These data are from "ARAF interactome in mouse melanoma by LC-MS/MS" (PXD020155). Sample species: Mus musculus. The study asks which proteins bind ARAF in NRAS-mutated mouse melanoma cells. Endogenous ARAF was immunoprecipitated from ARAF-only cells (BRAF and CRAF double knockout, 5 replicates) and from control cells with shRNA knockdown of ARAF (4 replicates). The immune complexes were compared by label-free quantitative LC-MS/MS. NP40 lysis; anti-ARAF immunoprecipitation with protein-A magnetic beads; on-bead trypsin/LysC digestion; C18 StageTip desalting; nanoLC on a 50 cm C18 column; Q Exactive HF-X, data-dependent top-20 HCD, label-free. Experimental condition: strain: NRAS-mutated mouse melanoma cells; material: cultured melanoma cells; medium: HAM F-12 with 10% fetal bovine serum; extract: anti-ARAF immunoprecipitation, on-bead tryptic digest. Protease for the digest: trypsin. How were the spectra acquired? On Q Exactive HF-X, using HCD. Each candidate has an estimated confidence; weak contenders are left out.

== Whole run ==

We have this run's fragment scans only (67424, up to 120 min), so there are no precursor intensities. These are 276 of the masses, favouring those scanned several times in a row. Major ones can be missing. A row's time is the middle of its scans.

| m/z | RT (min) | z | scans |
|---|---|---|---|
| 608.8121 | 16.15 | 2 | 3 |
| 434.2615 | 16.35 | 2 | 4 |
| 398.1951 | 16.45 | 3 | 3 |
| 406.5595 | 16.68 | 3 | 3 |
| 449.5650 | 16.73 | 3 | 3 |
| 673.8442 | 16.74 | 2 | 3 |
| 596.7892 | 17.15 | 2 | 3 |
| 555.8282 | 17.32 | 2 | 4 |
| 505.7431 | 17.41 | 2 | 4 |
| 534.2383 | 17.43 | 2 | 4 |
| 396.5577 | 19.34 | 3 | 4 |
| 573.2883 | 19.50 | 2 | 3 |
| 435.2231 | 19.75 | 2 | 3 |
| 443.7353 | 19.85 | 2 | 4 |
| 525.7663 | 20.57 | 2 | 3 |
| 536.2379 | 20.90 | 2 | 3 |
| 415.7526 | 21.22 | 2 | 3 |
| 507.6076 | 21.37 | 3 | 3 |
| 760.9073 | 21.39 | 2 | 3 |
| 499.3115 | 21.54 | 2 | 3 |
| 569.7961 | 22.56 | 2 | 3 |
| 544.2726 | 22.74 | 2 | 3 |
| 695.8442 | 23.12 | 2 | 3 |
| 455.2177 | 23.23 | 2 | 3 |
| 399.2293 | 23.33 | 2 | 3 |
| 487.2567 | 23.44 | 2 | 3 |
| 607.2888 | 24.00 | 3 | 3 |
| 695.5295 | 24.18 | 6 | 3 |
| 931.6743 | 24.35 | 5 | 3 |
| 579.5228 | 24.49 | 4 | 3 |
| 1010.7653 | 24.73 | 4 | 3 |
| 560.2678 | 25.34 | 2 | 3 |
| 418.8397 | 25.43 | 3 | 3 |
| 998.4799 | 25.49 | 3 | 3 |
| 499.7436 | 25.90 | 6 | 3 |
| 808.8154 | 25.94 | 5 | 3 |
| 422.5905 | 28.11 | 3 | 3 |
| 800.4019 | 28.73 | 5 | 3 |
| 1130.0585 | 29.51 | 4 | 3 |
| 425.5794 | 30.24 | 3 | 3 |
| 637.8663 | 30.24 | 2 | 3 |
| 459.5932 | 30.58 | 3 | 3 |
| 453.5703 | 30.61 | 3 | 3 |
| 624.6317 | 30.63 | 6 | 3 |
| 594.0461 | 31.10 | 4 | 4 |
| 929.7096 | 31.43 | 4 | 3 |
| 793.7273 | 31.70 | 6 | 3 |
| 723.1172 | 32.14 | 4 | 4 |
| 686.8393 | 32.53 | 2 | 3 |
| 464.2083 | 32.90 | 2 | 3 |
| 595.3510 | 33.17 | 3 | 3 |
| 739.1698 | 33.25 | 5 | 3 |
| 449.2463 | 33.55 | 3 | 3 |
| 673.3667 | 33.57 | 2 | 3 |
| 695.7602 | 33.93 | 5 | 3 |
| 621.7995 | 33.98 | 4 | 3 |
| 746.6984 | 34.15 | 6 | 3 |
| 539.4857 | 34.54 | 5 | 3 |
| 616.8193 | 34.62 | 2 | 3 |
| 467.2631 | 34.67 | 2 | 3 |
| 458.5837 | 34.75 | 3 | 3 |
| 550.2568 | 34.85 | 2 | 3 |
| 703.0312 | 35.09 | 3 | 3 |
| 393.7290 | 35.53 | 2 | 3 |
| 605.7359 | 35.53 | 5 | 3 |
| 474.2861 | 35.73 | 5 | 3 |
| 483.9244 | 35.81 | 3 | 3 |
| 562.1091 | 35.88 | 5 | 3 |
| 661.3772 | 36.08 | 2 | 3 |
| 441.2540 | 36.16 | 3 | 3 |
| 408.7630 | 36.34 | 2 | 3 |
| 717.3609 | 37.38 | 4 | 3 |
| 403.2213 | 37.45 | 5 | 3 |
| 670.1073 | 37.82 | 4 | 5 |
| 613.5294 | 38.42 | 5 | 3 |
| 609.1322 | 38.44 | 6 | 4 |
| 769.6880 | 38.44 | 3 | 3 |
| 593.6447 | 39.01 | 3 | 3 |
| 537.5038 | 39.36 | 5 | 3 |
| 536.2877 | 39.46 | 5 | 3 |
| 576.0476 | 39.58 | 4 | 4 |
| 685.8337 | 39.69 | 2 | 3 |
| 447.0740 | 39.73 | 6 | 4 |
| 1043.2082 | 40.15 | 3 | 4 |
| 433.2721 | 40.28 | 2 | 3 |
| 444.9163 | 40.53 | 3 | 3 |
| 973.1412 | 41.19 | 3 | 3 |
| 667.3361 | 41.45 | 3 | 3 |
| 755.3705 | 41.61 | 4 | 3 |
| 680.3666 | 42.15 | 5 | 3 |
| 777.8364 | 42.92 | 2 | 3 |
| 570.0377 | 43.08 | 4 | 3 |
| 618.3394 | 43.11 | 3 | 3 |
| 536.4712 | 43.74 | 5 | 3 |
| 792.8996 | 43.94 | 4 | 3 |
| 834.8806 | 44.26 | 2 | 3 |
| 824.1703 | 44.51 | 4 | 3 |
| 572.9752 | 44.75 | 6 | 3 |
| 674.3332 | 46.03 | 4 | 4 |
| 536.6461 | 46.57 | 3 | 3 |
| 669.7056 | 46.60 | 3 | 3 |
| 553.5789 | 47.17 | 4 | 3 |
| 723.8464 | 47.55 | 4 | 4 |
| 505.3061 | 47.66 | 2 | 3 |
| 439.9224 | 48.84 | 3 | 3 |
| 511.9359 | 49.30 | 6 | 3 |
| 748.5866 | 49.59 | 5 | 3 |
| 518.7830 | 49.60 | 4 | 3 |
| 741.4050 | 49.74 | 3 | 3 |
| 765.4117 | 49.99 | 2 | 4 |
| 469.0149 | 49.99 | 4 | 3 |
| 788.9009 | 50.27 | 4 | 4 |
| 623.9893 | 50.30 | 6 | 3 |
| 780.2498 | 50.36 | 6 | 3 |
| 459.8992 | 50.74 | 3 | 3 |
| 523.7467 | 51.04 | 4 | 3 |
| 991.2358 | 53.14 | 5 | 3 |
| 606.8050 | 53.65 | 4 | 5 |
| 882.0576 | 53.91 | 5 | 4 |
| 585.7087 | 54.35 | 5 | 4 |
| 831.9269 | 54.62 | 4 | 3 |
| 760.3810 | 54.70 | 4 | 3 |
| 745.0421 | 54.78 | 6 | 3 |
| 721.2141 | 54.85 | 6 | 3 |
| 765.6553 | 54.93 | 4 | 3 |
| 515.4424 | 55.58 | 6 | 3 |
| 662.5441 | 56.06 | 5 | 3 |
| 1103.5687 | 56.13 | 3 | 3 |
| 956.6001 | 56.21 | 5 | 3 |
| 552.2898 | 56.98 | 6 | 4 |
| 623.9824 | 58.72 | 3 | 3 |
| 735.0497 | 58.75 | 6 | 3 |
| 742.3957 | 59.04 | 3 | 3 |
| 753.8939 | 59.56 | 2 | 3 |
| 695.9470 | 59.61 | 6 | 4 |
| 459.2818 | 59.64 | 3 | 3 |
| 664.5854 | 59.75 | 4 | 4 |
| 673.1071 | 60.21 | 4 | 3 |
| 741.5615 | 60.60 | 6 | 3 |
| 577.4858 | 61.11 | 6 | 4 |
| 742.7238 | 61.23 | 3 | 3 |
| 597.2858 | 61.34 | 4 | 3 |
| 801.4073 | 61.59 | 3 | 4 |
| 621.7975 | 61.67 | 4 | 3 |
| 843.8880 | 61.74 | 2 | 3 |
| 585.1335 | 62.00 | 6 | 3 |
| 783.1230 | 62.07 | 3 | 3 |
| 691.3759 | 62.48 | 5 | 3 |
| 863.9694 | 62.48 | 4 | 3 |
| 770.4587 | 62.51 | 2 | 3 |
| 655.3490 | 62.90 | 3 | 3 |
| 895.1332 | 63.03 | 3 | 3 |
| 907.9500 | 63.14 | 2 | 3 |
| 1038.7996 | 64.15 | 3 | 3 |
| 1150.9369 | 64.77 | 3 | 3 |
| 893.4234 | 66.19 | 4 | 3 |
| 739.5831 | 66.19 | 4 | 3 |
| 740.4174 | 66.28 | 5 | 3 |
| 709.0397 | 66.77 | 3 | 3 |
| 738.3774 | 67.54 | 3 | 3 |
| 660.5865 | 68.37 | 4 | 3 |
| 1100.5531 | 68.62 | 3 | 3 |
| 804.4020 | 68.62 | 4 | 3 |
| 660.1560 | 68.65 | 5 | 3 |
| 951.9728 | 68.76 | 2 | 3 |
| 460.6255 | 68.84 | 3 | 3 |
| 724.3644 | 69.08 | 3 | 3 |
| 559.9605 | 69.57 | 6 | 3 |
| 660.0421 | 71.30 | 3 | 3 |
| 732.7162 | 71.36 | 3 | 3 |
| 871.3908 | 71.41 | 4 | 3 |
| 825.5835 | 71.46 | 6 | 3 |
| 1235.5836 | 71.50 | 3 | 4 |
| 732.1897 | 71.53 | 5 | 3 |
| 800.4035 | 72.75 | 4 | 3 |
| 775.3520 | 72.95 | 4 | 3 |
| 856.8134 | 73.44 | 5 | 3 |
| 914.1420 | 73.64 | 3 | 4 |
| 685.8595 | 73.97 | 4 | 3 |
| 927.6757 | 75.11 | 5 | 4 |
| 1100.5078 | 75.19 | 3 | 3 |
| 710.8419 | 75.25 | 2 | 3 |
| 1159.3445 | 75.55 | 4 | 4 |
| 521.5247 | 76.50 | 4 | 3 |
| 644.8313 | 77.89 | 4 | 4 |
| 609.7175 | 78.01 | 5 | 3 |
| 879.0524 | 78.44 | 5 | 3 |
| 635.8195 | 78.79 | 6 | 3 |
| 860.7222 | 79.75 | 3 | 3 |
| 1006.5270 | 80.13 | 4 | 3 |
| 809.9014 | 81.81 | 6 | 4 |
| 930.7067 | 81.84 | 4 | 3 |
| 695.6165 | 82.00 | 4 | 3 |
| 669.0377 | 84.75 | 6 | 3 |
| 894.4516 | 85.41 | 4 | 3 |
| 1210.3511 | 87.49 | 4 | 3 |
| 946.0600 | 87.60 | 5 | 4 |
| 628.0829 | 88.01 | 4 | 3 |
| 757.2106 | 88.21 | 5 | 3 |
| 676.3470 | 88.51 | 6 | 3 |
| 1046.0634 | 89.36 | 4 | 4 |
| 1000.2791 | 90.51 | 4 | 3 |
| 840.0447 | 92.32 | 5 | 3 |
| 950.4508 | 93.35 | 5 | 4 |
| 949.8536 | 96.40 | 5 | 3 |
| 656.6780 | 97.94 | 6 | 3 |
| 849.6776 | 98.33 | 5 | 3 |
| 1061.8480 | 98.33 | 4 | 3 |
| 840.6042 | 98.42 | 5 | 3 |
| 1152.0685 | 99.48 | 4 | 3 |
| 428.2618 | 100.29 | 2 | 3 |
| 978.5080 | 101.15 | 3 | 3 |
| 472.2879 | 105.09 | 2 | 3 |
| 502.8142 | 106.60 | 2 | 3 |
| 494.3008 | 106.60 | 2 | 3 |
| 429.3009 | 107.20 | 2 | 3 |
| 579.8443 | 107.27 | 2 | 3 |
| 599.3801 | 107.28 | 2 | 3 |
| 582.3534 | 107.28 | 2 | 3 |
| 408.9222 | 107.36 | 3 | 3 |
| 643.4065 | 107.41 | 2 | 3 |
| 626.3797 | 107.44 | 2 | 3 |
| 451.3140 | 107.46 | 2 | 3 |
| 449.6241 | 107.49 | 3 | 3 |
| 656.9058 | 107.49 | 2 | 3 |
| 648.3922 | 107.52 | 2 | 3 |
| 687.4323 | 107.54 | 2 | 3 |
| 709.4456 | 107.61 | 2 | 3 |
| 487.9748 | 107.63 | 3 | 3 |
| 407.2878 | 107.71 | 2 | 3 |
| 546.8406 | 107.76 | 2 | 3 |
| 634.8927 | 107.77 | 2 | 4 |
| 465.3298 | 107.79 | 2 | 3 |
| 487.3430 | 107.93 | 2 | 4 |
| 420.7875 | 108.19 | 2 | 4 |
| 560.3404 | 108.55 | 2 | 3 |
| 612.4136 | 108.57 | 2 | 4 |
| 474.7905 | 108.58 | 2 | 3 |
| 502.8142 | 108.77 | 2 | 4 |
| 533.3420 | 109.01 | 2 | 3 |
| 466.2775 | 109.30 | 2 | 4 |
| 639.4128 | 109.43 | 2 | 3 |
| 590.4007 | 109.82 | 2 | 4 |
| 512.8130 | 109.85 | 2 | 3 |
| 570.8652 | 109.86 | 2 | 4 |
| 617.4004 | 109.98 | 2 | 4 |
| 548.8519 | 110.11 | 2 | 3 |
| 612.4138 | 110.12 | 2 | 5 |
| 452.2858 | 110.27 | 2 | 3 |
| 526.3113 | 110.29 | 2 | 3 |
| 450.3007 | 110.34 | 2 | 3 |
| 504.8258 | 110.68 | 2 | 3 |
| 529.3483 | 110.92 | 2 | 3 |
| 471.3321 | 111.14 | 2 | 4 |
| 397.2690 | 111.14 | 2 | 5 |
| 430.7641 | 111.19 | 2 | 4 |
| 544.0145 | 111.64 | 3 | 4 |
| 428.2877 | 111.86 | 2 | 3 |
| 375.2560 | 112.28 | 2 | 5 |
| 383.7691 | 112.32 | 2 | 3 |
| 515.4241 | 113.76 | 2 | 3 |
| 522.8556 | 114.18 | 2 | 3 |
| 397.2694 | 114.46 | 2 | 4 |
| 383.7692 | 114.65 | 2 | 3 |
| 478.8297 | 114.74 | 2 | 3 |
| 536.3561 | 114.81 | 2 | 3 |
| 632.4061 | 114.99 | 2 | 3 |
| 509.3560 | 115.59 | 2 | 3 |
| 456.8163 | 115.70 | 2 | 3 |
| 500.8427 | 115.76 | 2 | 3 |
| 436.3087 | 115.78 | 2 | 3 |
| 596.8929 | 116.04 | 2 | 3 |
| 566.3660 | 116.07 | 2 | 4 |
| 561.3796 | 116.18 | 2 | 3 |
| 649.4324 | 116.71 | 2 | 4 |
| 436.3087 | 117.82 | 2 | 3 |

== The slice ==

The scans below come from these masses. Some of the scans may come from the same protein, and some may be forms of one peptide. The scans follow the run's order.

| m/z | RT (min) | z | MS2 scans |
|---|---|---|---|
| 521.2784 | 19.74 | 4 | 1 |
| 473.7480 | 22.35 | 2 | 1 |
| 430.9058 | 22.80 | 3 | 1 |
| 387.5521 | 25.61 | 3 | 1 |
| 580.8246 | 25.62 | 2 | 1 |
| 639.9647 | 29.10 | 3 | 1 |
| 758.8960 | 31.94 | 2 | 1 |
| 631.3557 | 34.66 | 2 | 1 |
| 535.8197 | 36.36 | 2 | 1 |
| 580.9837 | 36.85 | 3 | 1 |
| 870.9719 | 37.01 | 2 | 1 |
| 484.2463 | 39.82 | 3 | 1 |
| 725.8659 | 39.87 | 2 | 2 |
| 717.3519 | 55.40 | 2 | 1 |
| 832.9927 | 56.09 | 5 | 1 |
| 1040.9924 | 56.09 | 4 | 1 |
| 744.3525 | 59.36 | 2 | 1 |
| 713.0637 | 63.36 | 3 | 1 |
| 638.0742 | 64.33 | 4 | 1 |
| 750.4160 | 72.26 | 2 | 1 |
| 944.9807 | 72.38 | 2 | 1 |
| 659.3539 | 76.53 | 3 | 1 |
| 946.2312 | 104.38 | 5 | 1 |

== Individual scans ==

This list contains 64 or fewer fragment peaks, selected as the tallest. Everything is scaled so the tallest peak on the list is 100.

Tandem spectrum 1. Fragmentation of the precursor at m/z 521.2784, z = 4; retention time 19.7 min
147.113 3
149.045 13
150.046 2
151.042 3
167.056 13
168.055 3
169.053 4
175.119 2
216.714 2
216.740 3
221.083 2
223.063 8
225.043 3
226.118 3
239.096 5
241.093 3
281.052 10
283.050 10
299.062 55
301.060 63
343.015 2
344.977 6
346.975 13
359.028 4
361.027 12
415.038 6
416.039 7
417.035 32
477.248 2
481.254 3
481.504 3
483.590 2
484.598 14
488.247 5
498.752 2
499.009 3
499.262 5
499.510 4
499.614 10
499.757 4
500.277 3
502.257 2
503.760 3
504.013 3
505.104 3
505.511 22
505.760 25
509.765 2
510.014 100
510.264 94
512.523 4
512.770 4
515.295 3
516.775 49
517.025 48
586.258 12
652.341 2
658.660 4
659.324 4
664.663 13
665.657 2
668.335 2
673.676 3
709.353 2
Fragment assignments: none made
Top hit: unidentified

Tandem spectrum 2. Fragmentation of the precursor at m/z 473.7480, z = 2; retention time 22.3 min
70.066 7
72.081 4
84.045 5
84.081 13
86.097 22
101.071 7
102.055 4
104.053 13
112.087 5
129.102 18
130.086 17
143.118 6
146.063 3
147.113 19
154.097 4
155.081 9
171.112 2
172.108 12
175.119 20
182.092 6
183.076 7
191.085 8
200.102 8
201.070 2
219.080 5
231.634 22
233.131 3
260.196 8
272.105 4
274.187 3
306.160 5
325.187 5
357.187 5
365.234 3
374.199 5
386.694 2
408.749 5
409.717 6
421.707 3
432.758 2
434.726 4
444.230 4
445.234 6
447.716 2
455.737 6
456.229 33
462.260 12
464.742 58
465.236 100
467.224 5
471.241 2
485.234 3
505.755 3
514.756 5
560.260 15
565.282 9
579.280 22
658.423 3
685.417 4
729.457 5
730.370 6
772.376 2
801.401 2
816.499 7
Fragment assignments:
84.045 imm Q-NH3
86.097 imm L/I
101.071 a1
104.053 imm M
112.087 imm R-NH3
143.118 GL-CO internal
171.112 GL internal
172.108 a2
175.119 y1
182.092 b2-H2O
183.076 b2-NH3
200.102 b2
306.160 y2
374.199 y6++
386.694 b7++
409.717 y7++
445.234 y3-NH3
462.260 y3
464.742 parent-H2O++
465.236 parent-NH3++
467.224 b5-H2O
485.234 b5
560.260 y4-NH3
730.370 y6-NH3
772.376 b7
801.401 y7-NH3
Top hit: QAGLDRMR
Confidence in the match: 95%
From: Heterogeneous nuclear ribonucleoprotein F (Hnrnpf, Q9Z2X1)

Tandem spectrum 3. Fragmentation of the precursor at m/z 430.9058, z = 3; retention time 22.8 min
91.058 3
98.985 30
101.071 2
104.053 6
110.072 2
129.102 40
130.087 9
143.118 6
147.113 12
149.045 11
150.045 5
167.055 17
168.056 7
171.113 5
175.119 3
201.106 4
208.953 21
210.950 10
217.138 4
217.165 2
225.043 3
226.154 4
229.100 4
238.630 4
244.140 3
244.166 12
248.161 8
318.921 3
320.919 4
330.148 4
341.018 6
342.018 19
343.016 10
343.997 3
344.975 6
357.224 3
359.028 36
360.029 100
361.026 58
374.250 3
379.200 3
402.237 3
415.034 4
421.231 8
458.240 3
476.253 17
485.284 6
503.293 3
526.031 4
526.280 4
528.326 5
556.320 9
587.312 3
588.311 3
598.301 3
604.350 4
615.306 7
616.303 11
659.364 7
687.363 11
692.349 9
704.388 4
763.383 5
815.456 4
Fragment assignments:
101.071 imm Q
104.053 imm M
129.102 y1-H2O
130.087 y1-NH3
147.113 y1
238.630 y4++
244.140 b2
248.161 y2
357.224 b3
379.200 y3
458.240 y4-H2O
476.253 y4
485.284 b4
528.326 a5
556.320 b5
604.350 y5
659.364 a6
687.363 b6
815.456 b7
Top hit: SRIQAMKPMTK
Confidence in the match: 99%
From: ADP-ribosylation factor-like protein 6-interacting protein 4 (Arl6ip4, Q9JM93)

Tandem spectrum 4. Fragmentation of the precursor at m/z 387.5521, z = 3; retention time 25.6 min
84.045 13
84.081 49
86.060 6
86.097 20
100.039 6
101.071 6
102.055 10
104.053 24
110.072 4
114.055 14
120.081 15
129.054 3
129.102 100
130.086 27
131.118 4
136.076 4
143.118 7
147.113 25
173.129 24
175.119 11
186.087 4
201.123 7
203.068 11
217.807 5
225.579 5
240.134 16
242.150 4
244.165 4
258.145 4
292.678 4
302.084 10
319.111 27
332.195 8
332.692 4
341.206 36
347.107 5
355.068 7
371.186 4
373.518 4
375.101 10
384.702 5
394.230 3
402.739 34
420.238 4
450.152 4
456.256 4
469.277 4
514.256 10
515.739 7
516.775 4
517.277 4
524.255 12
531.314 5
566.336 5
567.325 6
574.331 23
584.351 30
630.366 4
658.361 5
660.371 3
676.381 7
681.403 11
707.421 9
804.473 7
Fragment assignments:
84.045 imm E-H2O
84.081 imm K-NH3
100.039 b1
102.055 imm E
120.081 imm F
129.102 y1-H2O
130.086 y1-NH3
147.113 y1
384.702 b7++
394.230 y7-NH3++
402.739 y7++
531.314 y9++
707.421 y6
804.473 y7
Top hit: [+42.0106]-GEKPGTRVFK
Confidence in the match: 99%
From: Beta-arrestin-2 (Arrb2, Q91YI4)

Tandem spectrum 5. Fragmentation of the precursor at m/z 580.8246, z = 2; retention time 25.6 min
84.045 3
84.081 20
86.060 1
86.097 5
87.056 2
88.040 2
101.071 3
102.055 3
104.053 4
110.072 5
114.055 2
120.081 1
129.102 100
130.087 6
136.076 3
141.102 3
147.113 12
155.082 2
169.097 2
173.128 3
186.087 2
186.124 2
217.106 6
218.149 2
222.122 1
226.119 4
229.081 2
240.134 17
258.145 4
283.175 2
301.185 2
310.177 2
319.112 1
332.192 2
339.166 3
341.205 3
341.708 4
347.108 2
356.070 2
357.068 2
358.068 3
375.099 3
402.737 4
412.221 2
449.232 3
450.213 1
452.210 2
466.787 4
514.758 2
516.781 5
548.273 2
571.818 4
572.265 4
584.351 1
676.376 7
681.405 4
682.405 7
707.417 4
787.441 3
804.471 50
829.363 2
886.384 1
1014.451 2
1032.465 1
The same neutral mass as scan 4, at another charge and at about the same time. The peaks in common include scan 4's y1, y6, y7 and y7++.
Fragment assignments:
84.045 imm E-H2O
84.081 imm K-NH3
102.055 imm E
120.081 imm F
129.102 y1-H2O
130.087 y1-NH3
147.113 y1
229.081 b2
283.175 KPG internal
339.166 b3-H2O
402.737 y7++
412.221 EKPG internal
466.787 y8++
571.818 parent-H2O++
707.417 y6
787.441 y7-NH3
804.471 y7
Top hit: [+42.0106]-GEKPGTRVFK
Confidence in the match: 90%
From: Beta-arrestin-2 (Arrb2, Q91YI4)

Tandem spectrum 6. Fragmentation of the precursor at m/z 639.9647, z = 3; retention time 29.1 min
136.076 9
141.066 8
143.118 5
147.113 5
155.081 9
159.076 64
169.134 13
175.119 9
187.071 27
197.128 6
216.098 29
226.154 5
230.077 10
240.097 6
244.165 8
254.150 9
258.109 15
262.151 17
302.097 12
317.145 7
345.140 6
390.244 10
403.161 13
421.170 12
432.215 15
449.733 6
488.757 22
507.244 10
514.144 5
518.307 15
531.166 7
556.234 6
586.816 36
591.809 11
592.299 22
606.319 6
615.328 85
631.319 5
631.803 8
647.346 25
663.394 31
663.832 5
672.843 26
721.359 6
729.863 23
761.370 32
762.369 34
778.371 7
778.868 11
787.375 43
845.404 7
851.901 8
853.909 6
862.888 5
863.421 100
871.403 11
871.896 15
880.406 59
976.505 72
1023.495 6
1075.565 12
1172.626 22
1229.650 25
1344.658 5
Fragment assignments:
141.066 b2-H2O
155.081 GP internal
159.076 b2
169.134 PV-CO internal
175.119 y1
187.071 GE internal
197.128 PV internal
216.098 b3
230.077 DN internal
240.097 EQ-H2O internal
254.150 GPV internal
258.109 EQ internal
262.151 y2
302.097 GED internal
317.145 a4
345.140 b4
390.244 y3
432.215 y7++
488.757 y8++
518.307 y4
586.816 y10++
606.319 y11-H2O++
615.328 y11++
647.346 y5
663.832 y12-H2O++
672.843 y12++
729.863 y13++
762.369 y6
778.371 y14-H2O++
778.868 y14-NH3++
787.375 y14++
845.404 y7-H2O
851.901 y15++
863.421 y7
871.403 y16-H2O++
871.896 y16-NH3++
880.406 y16++
976.505 y8
1075.565 y9
1172.626 y10
1229.650 y11
Top hit: SAGEDNDGPVLTDEQKSR
Confidence in the match: 99%
From: ADP-ribosylation factor-like protein 6-interacting protein 4 (Arl6ip4, Q9JM93)

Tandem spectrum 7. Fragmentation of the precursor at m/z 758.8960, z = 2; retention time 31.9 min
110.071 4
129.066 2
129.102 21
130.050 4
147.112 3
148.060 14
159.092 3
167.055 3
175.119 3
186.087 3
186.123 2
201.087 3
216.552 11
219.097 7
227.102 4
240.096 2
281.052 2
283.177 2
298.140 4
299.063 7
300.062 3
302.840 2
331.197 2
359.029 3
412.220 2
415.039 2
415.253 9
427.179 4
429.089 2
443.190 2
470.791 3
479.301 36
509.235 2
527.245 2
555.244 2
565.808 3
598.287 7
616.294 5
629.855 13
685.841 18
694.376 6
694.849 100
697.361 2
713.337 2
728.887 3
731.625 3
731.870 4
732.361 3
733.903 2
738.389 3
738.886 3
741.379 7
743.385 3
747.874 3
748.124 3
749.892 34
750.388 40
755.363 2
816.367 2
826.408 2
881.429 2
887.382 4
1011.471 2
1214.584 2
Fragment assignments:
129.102 y1-H2O
147.112 y1
159.092 imm W
470.791 y8-NH3++
479.301 y8++
629.855 y10++
685.841 b11++
694.376 y11++
749.892 parent-H2O++
750.388 parent-NH3++
1214.584 b10
Top hit: EEWDARQSVIRK
Confidence in the match: 90%
From: ADP-ribosylation factor-like protein 6-interacting protein 4 (Arl6ip4, Q9JM93)

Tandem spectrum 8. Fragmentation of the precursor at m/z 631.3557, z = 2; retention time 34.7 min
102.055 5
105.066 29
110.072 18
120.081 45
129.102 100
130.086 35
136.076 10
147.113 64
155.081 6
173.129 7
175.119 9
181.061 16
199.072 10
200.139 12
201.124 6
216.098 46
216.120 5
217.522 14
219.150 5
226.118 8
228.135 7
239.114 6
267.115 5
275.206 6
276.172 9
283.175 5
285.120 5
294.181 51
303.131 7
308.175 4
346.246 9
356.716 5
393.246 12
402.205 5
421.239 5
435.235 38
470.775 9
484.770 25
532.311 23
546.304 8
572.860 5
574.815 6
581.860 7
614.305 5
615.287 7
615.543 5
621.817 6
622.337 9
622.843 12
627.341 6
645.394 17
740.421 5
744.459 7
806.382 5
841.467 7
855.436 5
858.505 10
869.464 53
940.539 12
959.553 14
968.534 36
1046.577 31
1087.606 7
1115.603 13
Fragment assignments:
102.055 imm E
110.072 imm H
120.081 imm F
129.102 y1-H2O
130.086 y1-NH3
136.076 imm Y
147.113 y1
276.172 y2-H2O
294.181 y2
308.175 b3
393.246 y3
435.235 b7++
484.770 b8++
546.304 y8++
574.815 y9++
622.843 parent-NH3++
627.341 b5
740.421 b6
841.467 a7
869.464 b7
940.539 a8
968.534 b8
1087.606 a9
1115.603 b9
Top hit: IGHRYIEVFK
Confidence in the match: 99%
From: Heterogeneous nuclear ribonucleoprotein F (Hnrnpf, Q9Z2X1)

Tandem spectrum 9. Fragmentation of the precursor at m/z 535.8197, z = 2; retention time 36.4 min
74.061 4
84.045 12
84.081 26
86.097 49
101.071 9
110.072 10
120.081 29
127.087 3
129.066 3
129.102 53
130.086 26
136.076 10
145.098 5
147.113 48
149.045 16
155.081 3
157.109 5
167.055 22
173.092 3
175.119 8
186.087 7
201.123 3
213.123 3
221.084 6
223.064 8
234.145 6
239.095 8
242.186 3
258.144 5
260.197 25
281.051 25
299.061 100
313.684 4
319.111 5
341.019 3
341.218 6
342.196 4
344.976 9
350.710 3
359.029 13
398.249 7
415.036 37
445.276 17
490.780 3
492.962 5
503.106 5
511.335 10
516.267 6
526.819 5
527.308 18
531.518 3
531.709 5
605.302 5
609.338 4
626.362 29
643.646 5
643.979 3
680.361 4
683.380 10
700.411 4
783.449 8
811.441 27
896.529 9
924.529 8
Fragment assignments:
84.045 imm Q-NH3
84.081 imm K-NH3
86.097 imm L/I
101.071 imm Q
129.102 y1-H2O
130.086 y1-NH3
147.113 y1
242.186 y2-H2O
260.197 y2
313.684 b6++
342.196 b7++
398.249 b4
445.276 y4
511.335 b5
526.819 parent-H2O++
527.308 parent-NH3++
609.338 b6-NH3
626.362 b6
683.380 b7
783.449 a8
811.441 b8
896.529 a9
924.529 b9
Top hit: RGLALDGQLK
Confidence in the match: 99%
From: Beta-arrestin-2 (Arrb2, Q91YI4)

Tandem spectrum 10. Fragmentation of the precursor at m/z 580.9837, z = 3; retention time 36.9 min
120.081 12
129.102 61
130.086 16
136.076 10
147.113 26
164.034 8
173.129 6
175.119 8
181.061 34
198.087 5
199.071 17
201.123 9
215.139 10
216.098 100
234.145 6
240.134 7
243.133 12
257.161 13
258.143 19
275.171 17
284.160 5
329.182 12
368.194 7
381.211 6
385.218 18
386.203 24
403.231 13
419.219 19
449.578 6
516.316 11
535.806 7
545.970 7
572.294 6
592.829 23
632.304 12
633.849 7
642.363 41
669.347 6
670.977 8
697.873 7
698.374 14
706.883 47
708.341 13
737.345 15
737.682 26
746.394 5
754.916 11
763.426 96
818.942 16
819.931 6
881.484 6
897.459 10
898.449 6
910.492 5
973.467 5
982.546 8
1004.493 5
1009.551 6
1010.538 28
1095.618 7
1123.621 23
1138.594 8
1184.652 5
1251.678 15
Fragment assignments:
129.102 y1-H2O
130.086 y1-NH3
147.113 y1
198.087 b2-H2O
199.071 b2-NH3
215.139 LE-CO internal
216.098 b2
243.133 LE internal
257.161 y2-H2O
258.143 y2-NH3
275.171 y2
329.182 b3
385.218 y3-H2O
386.203 y3-NH3
403.231 y3
516.316 y4
535.806 y9++
592.829 y10++
633.849 y11-NH3++
642.363 y11++
697.873 y12-H2O++
698.374 y12-NH3++
706.883 y12++
754.916 y13-NH3++
763.426 y13++
818.942 y14-NH3++
1184.652 y10
Top hit: SQLEVNGRNNLIQQK
Confidence in the match: 99%
From: Muscleblind-like protein 3 (Mbnl3, Q8R003)

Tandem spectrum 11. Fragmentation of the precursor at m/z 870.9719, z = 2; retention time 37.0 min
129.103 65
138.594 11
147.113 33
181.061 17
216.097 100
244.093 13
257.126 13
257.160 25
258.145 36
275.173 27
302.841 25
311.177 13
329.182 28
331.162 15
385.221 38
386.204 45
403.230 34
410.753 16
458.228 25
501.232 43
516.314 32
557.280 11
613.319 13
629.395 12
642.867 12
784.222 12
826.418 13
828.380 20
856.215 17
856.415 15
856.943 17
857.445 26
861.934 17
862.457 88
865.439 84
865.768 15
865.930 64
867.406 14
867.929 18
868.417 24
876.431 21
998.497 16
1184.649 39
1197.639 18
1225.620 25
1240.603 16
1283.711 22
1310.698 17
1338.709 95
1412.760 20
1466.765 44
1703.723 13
The same neutral mass as scan 10, at another charge and at about the same time. Recurring here: that scan's b2, b3, y1, y2, y3, y4 and y10.
Fragment assignments:
129.103 y1-H2O
147.113 y1
216.097 b2
257.126 QQ internal
257.160 y2-H2O
258.145 y2-NH3
275.173 y2
311.177 b3-H2O
329.182 b3
385.221 y3-H2O
386.204 y3-NH3
403.230 y3
458.228 b4
516.314 y4
613.319 b11++
629.395 y5
862.457 parent-NH3++
998.497 b9
1184.649 y10
1197.639 a11
1225.620 b11
1283.711 y11
1338.709 b12
1412.760 y12
1466.765 b13
Top hit: SQLEVNGRNNLIQQK
Confidence in the match: 99%
From: Muscleblind-like protein 3 (Mbnl3, Q8R003)

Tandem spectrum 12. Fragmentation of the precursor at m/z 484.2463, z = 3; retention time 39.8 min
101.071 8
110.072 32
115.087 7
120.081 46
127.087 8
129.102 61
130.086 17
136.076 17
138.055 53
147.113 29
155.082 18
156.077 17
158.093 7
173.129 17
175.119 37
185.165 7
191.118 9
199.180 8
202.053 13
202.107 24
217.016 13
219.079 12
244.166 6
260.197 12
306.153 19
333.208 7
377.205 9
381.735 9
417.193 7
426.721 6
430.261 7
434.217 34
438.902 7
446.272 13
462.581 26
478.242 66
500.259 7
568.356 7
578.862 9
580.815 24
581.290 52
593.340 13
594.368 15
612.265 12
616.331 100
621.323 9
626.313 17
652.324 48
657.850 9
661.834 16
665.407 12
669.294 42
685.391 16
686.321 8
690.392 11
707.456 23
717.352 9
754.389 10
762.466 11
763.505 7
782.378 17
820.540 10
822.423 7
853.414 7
Fragment assignments:
101.071 a1
120.081 imm F
158.093 y1-NH3
175.119 y1
417.193 y3-NH3
426.721 b9-H2O++
434.217 y3
478.242 parent-H2O+++
500.259 b10-H2O++
581.290 y4
626.313 y11++
652.324 y5
661.834 y12++
669.294 b7-NH3
686.321 b7
782.378 b8-NH3
822.423 y7
853.414 b9-NH3
Top hit: QATRGDGLAFQMR
Confidence in the match: 99%
From: ADP-ribosylation factor-like protein 6-interacting protein 4 (Arl6ip4, Q9JM93)

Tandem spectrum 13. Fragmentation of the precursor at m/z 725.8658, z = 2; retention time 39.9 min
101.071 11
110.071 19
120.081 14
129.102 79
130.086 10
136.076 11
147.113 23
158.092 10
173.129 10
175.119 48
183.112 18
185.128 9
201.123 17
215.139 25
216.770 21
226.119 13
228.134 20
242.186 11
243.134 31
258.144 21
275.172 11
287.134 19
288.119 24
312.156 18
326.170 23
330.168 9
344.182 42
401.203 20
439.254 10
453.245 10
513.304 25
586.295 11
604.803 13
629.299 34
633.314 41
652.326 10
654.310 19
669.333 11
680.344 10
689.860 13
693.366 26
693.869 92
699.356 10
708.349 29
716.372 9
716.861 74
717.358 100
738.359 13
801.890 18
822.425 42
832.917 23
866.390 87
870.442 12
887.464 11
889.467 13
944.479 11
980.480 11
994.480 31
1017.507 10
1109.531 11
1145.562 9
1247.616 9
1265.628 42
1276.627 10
The same neutral mass as scan 12, in a different charge state and at about the same time. Shared peaks include scan 12's y1, y5 and y7.
Fragment assignments:
101.071 a1
120.081 imm F
158.092 y1-NH3
175.119 y1
629.299 b6
652.326 y5
716.861 parent-H2O++
717.358 parent-NH3++
822.425 y7
870.442 b9
994.480 y9
1017.507 b10
1145.562 b11
1276.627 b12
Top hit: QATRGDGLAFQMR
Confidence in the match: 99%
From: ADP-ribosylation factor-like protein 6-interacting protein 4 (Arl6ip4, Q9JM93)
Probably mixed in: LSEALGSAALPSHSSAISQHSK (3+, m/z 726.71): y1 147.113, b2 201.123, b3 330.168, b4 401.203, y5 586.295, y9 944.479, y12 1265.628

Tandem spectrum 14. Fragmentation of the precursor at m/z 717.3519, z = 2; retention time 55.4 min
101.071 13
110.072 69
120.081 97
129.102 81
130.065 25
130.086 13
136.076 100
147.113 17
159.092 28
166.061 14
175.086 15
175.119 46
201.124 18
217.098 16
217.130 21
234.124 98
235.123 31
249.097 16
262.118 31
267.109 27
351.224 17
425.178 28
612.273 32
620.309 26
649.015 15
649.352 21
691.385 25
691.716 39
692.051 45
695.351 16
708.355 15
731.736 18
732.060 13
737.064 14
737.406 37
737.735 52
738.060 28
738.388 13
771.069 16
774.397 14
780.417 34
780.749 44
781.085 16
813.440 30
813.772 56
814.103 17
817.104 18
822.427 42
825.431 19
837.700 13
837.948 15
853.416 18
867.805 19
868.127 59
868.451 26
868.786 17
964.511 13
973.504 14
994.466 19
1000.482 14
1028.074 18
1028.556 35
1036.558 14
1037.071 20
Compared with scan 13, the neutral mass is about 17.03 Da lighter. Recurring here: scan 13's y1 and y7. Shifted by that mass: scan 13's b6 to 612.273, b9 to 853.416, b10 to 1000.482.
Fragment assignments:
101.071 imm Q
120.081 imm F
175.119 y1
612.273 b6
822.427 y7
853.416 b9
1000.482 b10
Top hit: [-17.0265]-QATRGDGLAFQMR
Confidence in the match: 90%
From: ADP-ribosylation factor-like protein 6-interacting protein 4 (Arl6ip4, Q9JM93)

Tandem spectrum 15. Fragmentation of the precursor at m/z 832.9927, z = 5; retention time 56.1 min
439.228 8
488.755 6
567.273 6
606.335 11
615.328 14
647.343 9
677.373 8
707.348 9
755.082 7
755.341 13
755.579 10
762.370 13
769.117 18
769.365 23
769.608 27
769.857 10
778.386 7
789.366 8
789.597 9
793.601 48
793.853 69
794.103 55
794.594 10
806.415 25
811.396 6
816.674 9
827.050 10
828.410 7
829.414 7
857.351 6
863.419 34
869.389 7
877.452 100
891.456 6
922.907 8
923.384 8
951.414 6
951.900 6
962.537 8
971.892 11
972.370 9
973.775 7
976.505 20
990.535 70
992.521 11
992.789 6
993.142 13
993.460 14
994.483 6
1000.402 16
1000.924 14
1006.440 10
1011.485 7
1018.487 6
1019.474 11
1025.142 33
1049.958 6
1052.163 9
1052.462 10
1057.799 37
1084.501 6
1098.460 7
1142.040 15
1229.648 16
Fragment assignments:
439.228 b9++
488.755 y8++
567.273 WHRS internal
606.335 b6
615.328 y11++
647.343 y5
677.373 b7
762.370 y6
806.415 b8
863.419 y7
877.452 b9
962.537 a10
976.505 y8
990.535 b10
1006.440 y26+++
1057.799 y28+++
1229.648 y11
Top hit: AVAVHQAEALPGPS[+79.9663]LDQWHRSAGEDNDGPVLTDEQKSR
Confidence in the match: 50%
Close rivals: AVAVHQAEALPGPSLDQWHRS[+79.9663]AGEDNDGPVLTDEQKSR 30%
From: ADP-ribosylation factor-like protein 6-interacting protein 4 (Arl6ip4, Q9JM93), if the peptide is right

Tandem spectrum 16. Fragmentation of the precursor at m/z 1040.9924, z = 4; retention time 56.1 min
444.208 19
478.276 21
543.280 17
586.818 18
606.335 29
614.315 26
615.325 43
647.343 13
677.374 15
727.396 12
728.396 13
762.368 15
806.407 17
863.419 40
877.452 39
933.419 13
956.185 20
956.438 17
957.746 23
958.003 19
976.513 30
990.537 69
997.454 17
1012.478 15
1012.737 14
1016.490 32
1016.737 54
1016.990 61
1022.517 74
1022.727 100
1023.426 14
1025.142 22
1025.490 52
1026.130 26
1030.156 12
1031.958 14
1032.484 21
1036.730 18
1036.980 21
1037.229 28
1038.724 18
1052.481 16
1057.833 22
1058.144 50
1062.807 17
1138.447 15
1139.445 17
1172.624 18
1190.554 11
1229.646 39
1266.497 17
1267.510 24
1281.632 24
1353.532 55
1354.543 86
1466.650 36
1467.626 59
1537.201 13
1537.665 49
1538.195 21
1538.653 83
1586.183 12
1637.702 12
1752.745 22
Fragment assignments:
478.276 b5
586.818 y10++
606.335 b6
615.325 y11++
647.343 y5
677.374 b7
762.368 y6
806.407 b8
863.419 y7
877.452 b9
976.513 y8
990.537 b10
1016.490 parent-H3PO4++++
1016.737 parent-H3PO4++++ isotope
1016.990 parent-H3PO4++++ 2nd isotope
1036.730 parent-NH3++++
1036.980 parent-NH3++++ isotope
1037.229 parent-NH3++++ 2nd isotope
1172.624 y10
1190.554 y21-NH3++
1229.646 y11
1466.650 b27++
1537.201 y28-H3PO4++
1537.665 y27++
1586.183 y28++
Top hit: AVAVHQAEALPGPS[+79.9663]LDQWHRSAGEDNDGPVLTDEQKSR
Confidence in the match: 50%
Close rivals: AVAVHQAEALPGPSLDQWHRS[+79.9663]AGEDNDGPVLTDEQKSR 30%
From: ADP-ribosylation factor-like protein 6-interacting protein 4 (Arl6ip4, Q9JM93), if the peptide is right

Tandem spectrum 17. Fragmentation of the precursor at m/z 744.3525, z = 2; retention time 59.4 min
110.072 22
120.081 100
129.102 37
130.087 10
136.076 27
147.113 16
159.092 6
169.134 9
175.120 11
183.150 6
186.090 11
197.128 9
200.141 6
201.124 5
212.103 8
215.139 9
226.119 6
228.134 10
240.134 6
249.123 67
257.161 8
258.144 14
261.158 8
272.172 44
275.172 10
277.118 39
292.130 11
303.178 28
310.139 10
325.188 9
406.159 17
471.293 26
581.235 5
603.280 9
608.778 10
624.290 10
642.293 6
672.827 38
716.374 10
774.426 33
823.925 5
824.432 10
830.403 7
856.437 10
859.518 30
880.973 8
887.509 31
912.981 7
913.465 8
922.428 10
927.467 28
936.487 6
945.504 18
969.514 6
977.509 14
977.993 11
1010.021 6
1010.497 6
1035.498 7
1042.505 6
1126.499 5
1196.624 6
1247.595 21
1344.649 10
Fragment assignments: none made
Top hit: not identified
Several fragments fit a peptide of similar m/z: SRLFVGNLPPDITEEEMRK (3+, m/z 744.39): y1 147.113, b7 774.426, b8 887.509, y7 922.428, y10 1247.595, y11 1344.649

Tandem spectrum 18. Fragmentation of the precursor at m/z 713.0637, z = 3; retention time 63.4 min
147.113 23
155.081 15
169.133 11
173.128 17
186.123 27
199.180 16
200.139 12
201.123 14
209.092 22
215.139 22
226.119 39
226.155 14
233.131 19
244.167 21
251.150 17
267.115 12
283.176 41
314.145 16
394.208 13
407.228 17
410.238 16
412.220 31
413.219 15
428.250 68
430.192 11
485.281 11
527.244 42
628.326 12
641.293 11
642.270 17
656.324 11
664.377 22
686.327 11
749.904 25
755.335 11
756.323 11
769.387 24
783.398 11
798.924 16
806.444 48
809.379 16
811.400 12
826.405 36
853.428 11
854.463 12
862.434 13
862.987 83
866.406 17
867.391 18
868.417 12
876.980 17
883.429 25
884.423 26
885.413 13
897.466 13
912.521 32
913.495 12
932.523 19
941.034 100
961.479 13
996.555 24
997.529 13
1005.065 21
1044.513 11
Fragment assignments:
147.113 y1
314.145 b4
413.219 b5
749.904 y12++
806.444 y13++
854.463 y14-NH3++
862.987 y14++
912.521 y15++
932.523 y16-NH3++
941.034 y16++
996.555 y17-NH3++
1005.065 y17++
Top hit: GAQGVILVYDVTRRDTFVK
Confidence in the match: 90%
From: Ras-related protein Rab-18 (Rab18, P35293)

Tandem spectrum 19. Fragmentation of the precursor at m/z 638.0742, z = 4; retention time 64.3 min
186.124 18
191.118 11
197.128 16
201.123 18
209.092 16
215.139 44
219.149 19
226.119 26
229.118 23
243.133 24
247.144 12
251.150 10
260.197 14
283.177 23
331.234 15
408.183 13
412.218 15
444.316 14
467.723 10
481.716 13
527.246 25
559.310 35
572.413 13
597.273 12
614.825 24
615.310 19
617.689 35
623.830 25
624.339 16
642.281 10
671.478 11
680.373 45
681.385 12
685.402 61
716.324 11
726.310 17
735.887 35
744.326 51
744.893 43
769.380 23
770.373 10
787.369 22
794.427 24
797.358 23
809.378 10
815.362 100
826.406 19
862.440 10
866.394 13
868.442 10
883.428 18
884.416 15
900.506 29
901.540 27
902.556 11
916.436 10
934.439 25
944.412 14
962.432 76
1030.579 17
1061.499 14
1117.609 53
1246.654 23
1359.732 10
Fragment assignments:
201.123 VE-CO internal
215.139 EL-CO internal
219.149 FV-CO internal
229.118 VE internal
243.133 EL internal
247.144 FV internal
260.197 y2
331.234 y3
408.183 b8++
444.316 y4
481.716 b9++
559.310 y10++
572.413 y5
597.273 b6-H2O
614.825 y11-H2O++
615.310 y11-NH3++
623.830 y11++
671.478 y6
680.373 y12++
726.310 b7-H2O
735.887 y13-H2O++
744.326 b7
744.893 y13++
787.369 a8
794.427 y14++
797.358 b8-H2O
815.362 b8
901.540 y8
934.439 a9
944.412 b9-H2O
962.432 b9
1030.579 y9
1061.499 b10
1117.609 y10
1246.654 y11
1359.732 y12
Top hit: EGRQSGEAFVELESEDDVKLALK
Confidence in the match: 99%
From: Heterogeneous nuclear ribonucleoprotein F (Hnrnpf, Q9Z2X1)

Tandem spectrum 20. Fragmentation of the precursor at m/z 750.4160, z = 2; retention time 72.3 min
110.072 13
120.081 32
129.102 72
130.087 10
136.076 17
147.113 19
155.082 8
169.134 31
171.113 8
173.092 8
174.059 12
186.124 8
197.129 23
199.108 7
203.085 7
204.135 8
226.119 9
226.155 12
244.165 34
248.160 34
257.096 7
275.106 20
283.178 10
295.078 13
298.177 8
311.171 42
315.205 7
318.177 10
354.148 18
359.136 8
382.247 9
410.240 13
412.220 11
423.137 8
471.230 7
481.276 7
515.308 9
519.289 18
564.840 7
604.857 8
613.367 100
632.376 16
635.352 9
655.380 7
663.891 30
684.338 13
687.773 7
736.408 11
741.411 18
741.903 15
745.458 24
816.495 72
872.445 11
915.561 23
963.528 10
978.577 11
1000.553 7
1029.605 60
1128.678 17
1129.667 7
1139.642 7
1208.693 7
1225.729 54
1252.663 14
Fragment assignments:
129.102 y1-H2O
130.087 y1-NH3
147.113 y1
169.134 PV-CO internal
171.113 VA internal
174.059 b1
197.129 PV internal
199.108 TP internal
248.160 y2
257.096 b2-H2O
275.106 b2
298.177 TPV internal
311.171 PVN internal
354.148 b3-H2O
410.240 PVNV internal
412.220 TPVN internal
471.230 b4
481.276 PVNVA internal
515.308 y9++
519.289 y4
564.840 y10++
604.857 y11-NH3++
613.367 y11++
632.376 y5
655.380 y12-NH3++
663.891 y12++
684.338 b6
741.411 parent-H2O++
741.903 parent-NH3++
745.458 y6
816.495 y7
915.561 y8
963.528 b9-H2O
1029.605 y9
1128.678 y10
1208.693 y11-NH3
1225.729 y11
1252.663 b11
Top hit: [+42.0106]-MTPVNVALIRDTK
Confidence in the match: 99%
From: Muscleblind-like protein 3 (Mbnl3, Q8R003)

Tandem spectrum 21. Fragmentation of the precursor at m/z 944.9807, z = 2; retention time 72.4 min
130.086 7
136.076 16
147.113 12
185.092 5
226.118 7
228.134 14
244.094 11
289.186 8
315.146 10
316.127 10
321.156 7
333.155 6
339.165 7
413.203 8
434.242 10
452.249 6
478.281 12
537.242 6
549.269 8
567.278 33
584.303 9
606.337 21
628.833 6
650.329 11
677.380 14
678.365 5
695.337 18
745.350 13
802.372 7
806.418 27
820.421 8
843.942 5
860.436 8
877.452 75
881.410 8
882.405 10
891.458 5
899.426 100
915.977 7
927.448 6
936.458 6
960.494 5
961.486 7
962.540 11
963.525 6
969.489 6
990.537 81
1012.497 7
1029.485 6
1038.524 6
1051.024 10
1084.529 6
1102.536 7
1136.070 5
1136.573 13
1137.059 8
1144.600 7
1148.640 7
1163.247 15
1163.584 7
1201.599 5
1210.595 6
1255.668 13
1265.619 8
Fragment assignments:
185.092 PS internal
244.094 DQ internal
315.146 y2-H2O
316.127 y2-NH3
333.155 y2
339.165 PGPS internal
413.203 PSLD internal
452.249 PGPSL internal
478.281 b5
567.278 PGPSLD internal
606.337 b6
677.380 b7
745.350 y6
802.372 y7
806.418 b8
860.436 b9-NH3
877.452 b9
881.410 y8-H2O
882.405 y8-NH3
899.426 y8
936.458 parent-NH3++
962.540 a10
990.537 b10
1012.497 y9
1144.600 b12
1265.619 y12-H2O
Top hit: AVAVHQAEALPGPSLDQW
Confidence in the match: 99%
From: ADP-ribosylation factor-like protein 6-interacting protein 4 (Arl6ip4, Q9JM93)

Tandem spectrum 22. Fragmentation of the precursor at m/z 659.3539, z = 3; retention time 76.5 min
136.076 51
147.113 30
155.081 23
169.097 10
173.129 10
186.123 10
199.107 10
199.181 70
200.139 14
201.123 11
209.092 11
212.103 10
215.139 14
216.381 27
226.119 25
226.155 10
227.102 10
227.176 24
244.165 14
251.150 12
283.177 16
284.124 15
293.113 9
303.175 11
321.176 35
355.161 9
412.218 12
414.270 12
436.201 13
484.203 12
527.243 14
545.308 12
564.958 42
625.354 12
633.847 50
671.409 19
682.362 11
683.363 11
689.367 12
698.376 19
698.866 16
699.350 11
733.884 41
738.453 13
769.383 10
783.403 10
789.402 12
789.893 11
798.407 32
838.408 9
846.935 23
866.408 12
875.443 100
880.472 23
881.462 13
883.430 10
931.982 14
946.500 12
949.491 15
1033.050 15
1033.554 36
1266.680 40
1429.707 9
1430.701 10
Fragment assignments:
147.113 y1
155.081 GP internal
169.097 PA internal
199.107 PE-CO internal
199.181 a2
209.092 PE-H2O internal
227.102 PE internal
227.176 b2
284.124 GPE internal
321.176 y3
355.161 GPEA internal
436.201 y4
564.958 y15+++
633.847 y11++
689.367 y12-H2O++
698.376 y12++
733.884 y13++
789.402 b8-H2O
789.893 y14-NH3++
798.407 y14++
838.408 y15-NH3++
846.935 y15++
875.443 y16++
931.982 y17++
1266.680 y11
Top hit: ILGPEAEPAFRFIVDSSK
Confidence in the match: 99%
From: Probable glutathione peroxidase 8 (Gpx8, Q9D7B7)

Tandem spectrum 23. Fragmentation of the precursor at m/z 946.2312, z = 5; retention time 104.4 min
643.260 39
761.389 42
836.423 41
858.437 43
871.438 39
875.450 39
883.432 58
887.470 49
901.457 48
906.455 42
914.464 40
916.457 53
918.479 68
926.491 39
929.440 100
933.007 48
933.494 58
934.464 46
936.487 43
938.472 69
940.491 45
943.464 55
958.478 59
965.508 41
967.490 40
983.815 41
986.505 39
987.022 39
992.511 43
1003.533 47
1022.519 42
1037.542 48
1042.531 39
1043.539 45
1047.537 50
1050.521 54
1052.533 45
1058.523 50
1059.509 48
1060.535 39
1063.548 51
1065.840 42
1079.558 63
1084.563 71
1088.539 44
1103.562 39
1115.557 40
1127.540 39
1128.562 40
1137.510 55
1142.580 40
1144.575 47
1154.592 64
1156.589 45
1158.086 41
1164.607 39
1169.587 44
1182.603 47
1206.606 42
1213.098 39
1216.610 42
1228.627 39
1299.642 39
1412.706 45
Fragment assignments: none made
Top hit: unidentified

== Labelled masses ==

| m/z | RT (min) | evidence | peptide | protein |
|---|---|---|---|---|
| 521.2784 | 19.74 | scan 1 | unlabelled | - |
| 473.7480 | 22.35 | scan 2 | QAGLDRMR | Hnrnpf |
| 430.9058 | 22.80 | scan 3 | SRIQAMKPMTK | Arl6ip4 |
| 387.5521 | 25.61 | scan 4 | [+42.0106]-GEKPGTRVFK | Arrb2 |
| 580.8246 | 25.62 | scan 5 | [+42.0106]-GEKPGTRVFK | Arrb2 |
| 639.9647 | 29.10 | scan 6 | SAGEDNDGPVLTDEQKSR | Arl6ip4 |
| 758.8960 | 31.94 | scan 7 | EEWDARQSVIRK | Arl6ip4 |
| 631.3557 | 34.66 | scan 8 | IGHRYIEVFK | Hnrnpf |
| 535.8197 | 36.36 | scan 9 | RGLALDGQLK | Arrb2 |
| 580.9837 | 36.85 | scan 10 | SQLEVNGRNNLIQQK | Mbnl3 |
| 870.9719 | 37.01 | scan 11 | SQLEVNGRNNLIQQK | Mbnl3 |
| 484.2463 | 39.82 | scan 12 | QATRGDGLAFQMR | Arl6ip4 |
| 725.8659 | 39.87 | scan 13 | QATRGDGLAFQMR | Arl6ip4 |
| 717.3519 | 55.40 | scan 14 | [-17.0265]-QATRGDGLAFQMR | Arl6ip4 |
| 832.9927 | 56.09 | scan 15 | AVAVHQAEALPGPS[+79.9663]LDQWHRSAGEDNDGPVLTDEQKSR (only a guess) | Arl6ip4, if the peptide is right |
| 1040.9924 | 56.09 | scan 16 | AVAVHQAEALPGPS[+79.9663]LDQWHRSAGEDNDGPVLTDEQKSR (only a guess) | Arl6ip4, if the peptide is right |
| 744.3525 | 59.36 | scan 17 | unlabelled | - |
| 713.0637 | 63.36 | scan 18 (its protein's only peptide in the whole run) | GAQGVILVYDVTRRDTFVK | Rab18 (rests on one peptide) |
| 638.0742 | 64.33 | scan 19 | EGRQSGEAFVELESEDDVKLALK | Hnrnpf |
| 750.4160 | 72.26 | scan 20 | [+42.0106]-MTPVNVALIRDTK | Mbnl3 |
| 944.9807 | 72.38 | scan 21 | AVAVHQAEALPGPSLDQW | Arl6ip4 |
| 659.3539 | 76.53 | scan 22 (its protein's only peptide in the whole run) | ILGPEAEPAFRFIVDSSK | Gpx8 (rests on one peptide) |
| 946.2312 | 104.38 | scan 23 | unlabelled | - |

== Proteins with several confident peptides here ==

- Scans 2, 8 and 19: 3 peptides of Heterogeneous nuclear ribonucleoprotein F (Hnrnpf, Q9Z2X1). These scans cover residues 50-72, 176-185 and 225-232 of its 415 residues.
- Scans 3, 6, 7, 12, 13, 14 and 21: 5 peptides of ADP-ribosylation factor-like protein 6-interacting protein 4 (Arl6ip4, Q9JM93). These scans cover residues 120-137, 140-178 and 212-224 of its 229 residues. Scans 15 and 16 may belong here too.
- Scans 4, 5 and 9: 2 peptides of Beta-arrestin-2 (Arrb2, Q91YI4). These scans cover residues 2-11 and 287-296 of its 410 residues.
- Scans 10, 11 and 20: 2 peptides of Muscleblind-like protein 3 (Mbnl3, Q8R003). These scans cover residues 1-13 and 78-92 of its 342 residues.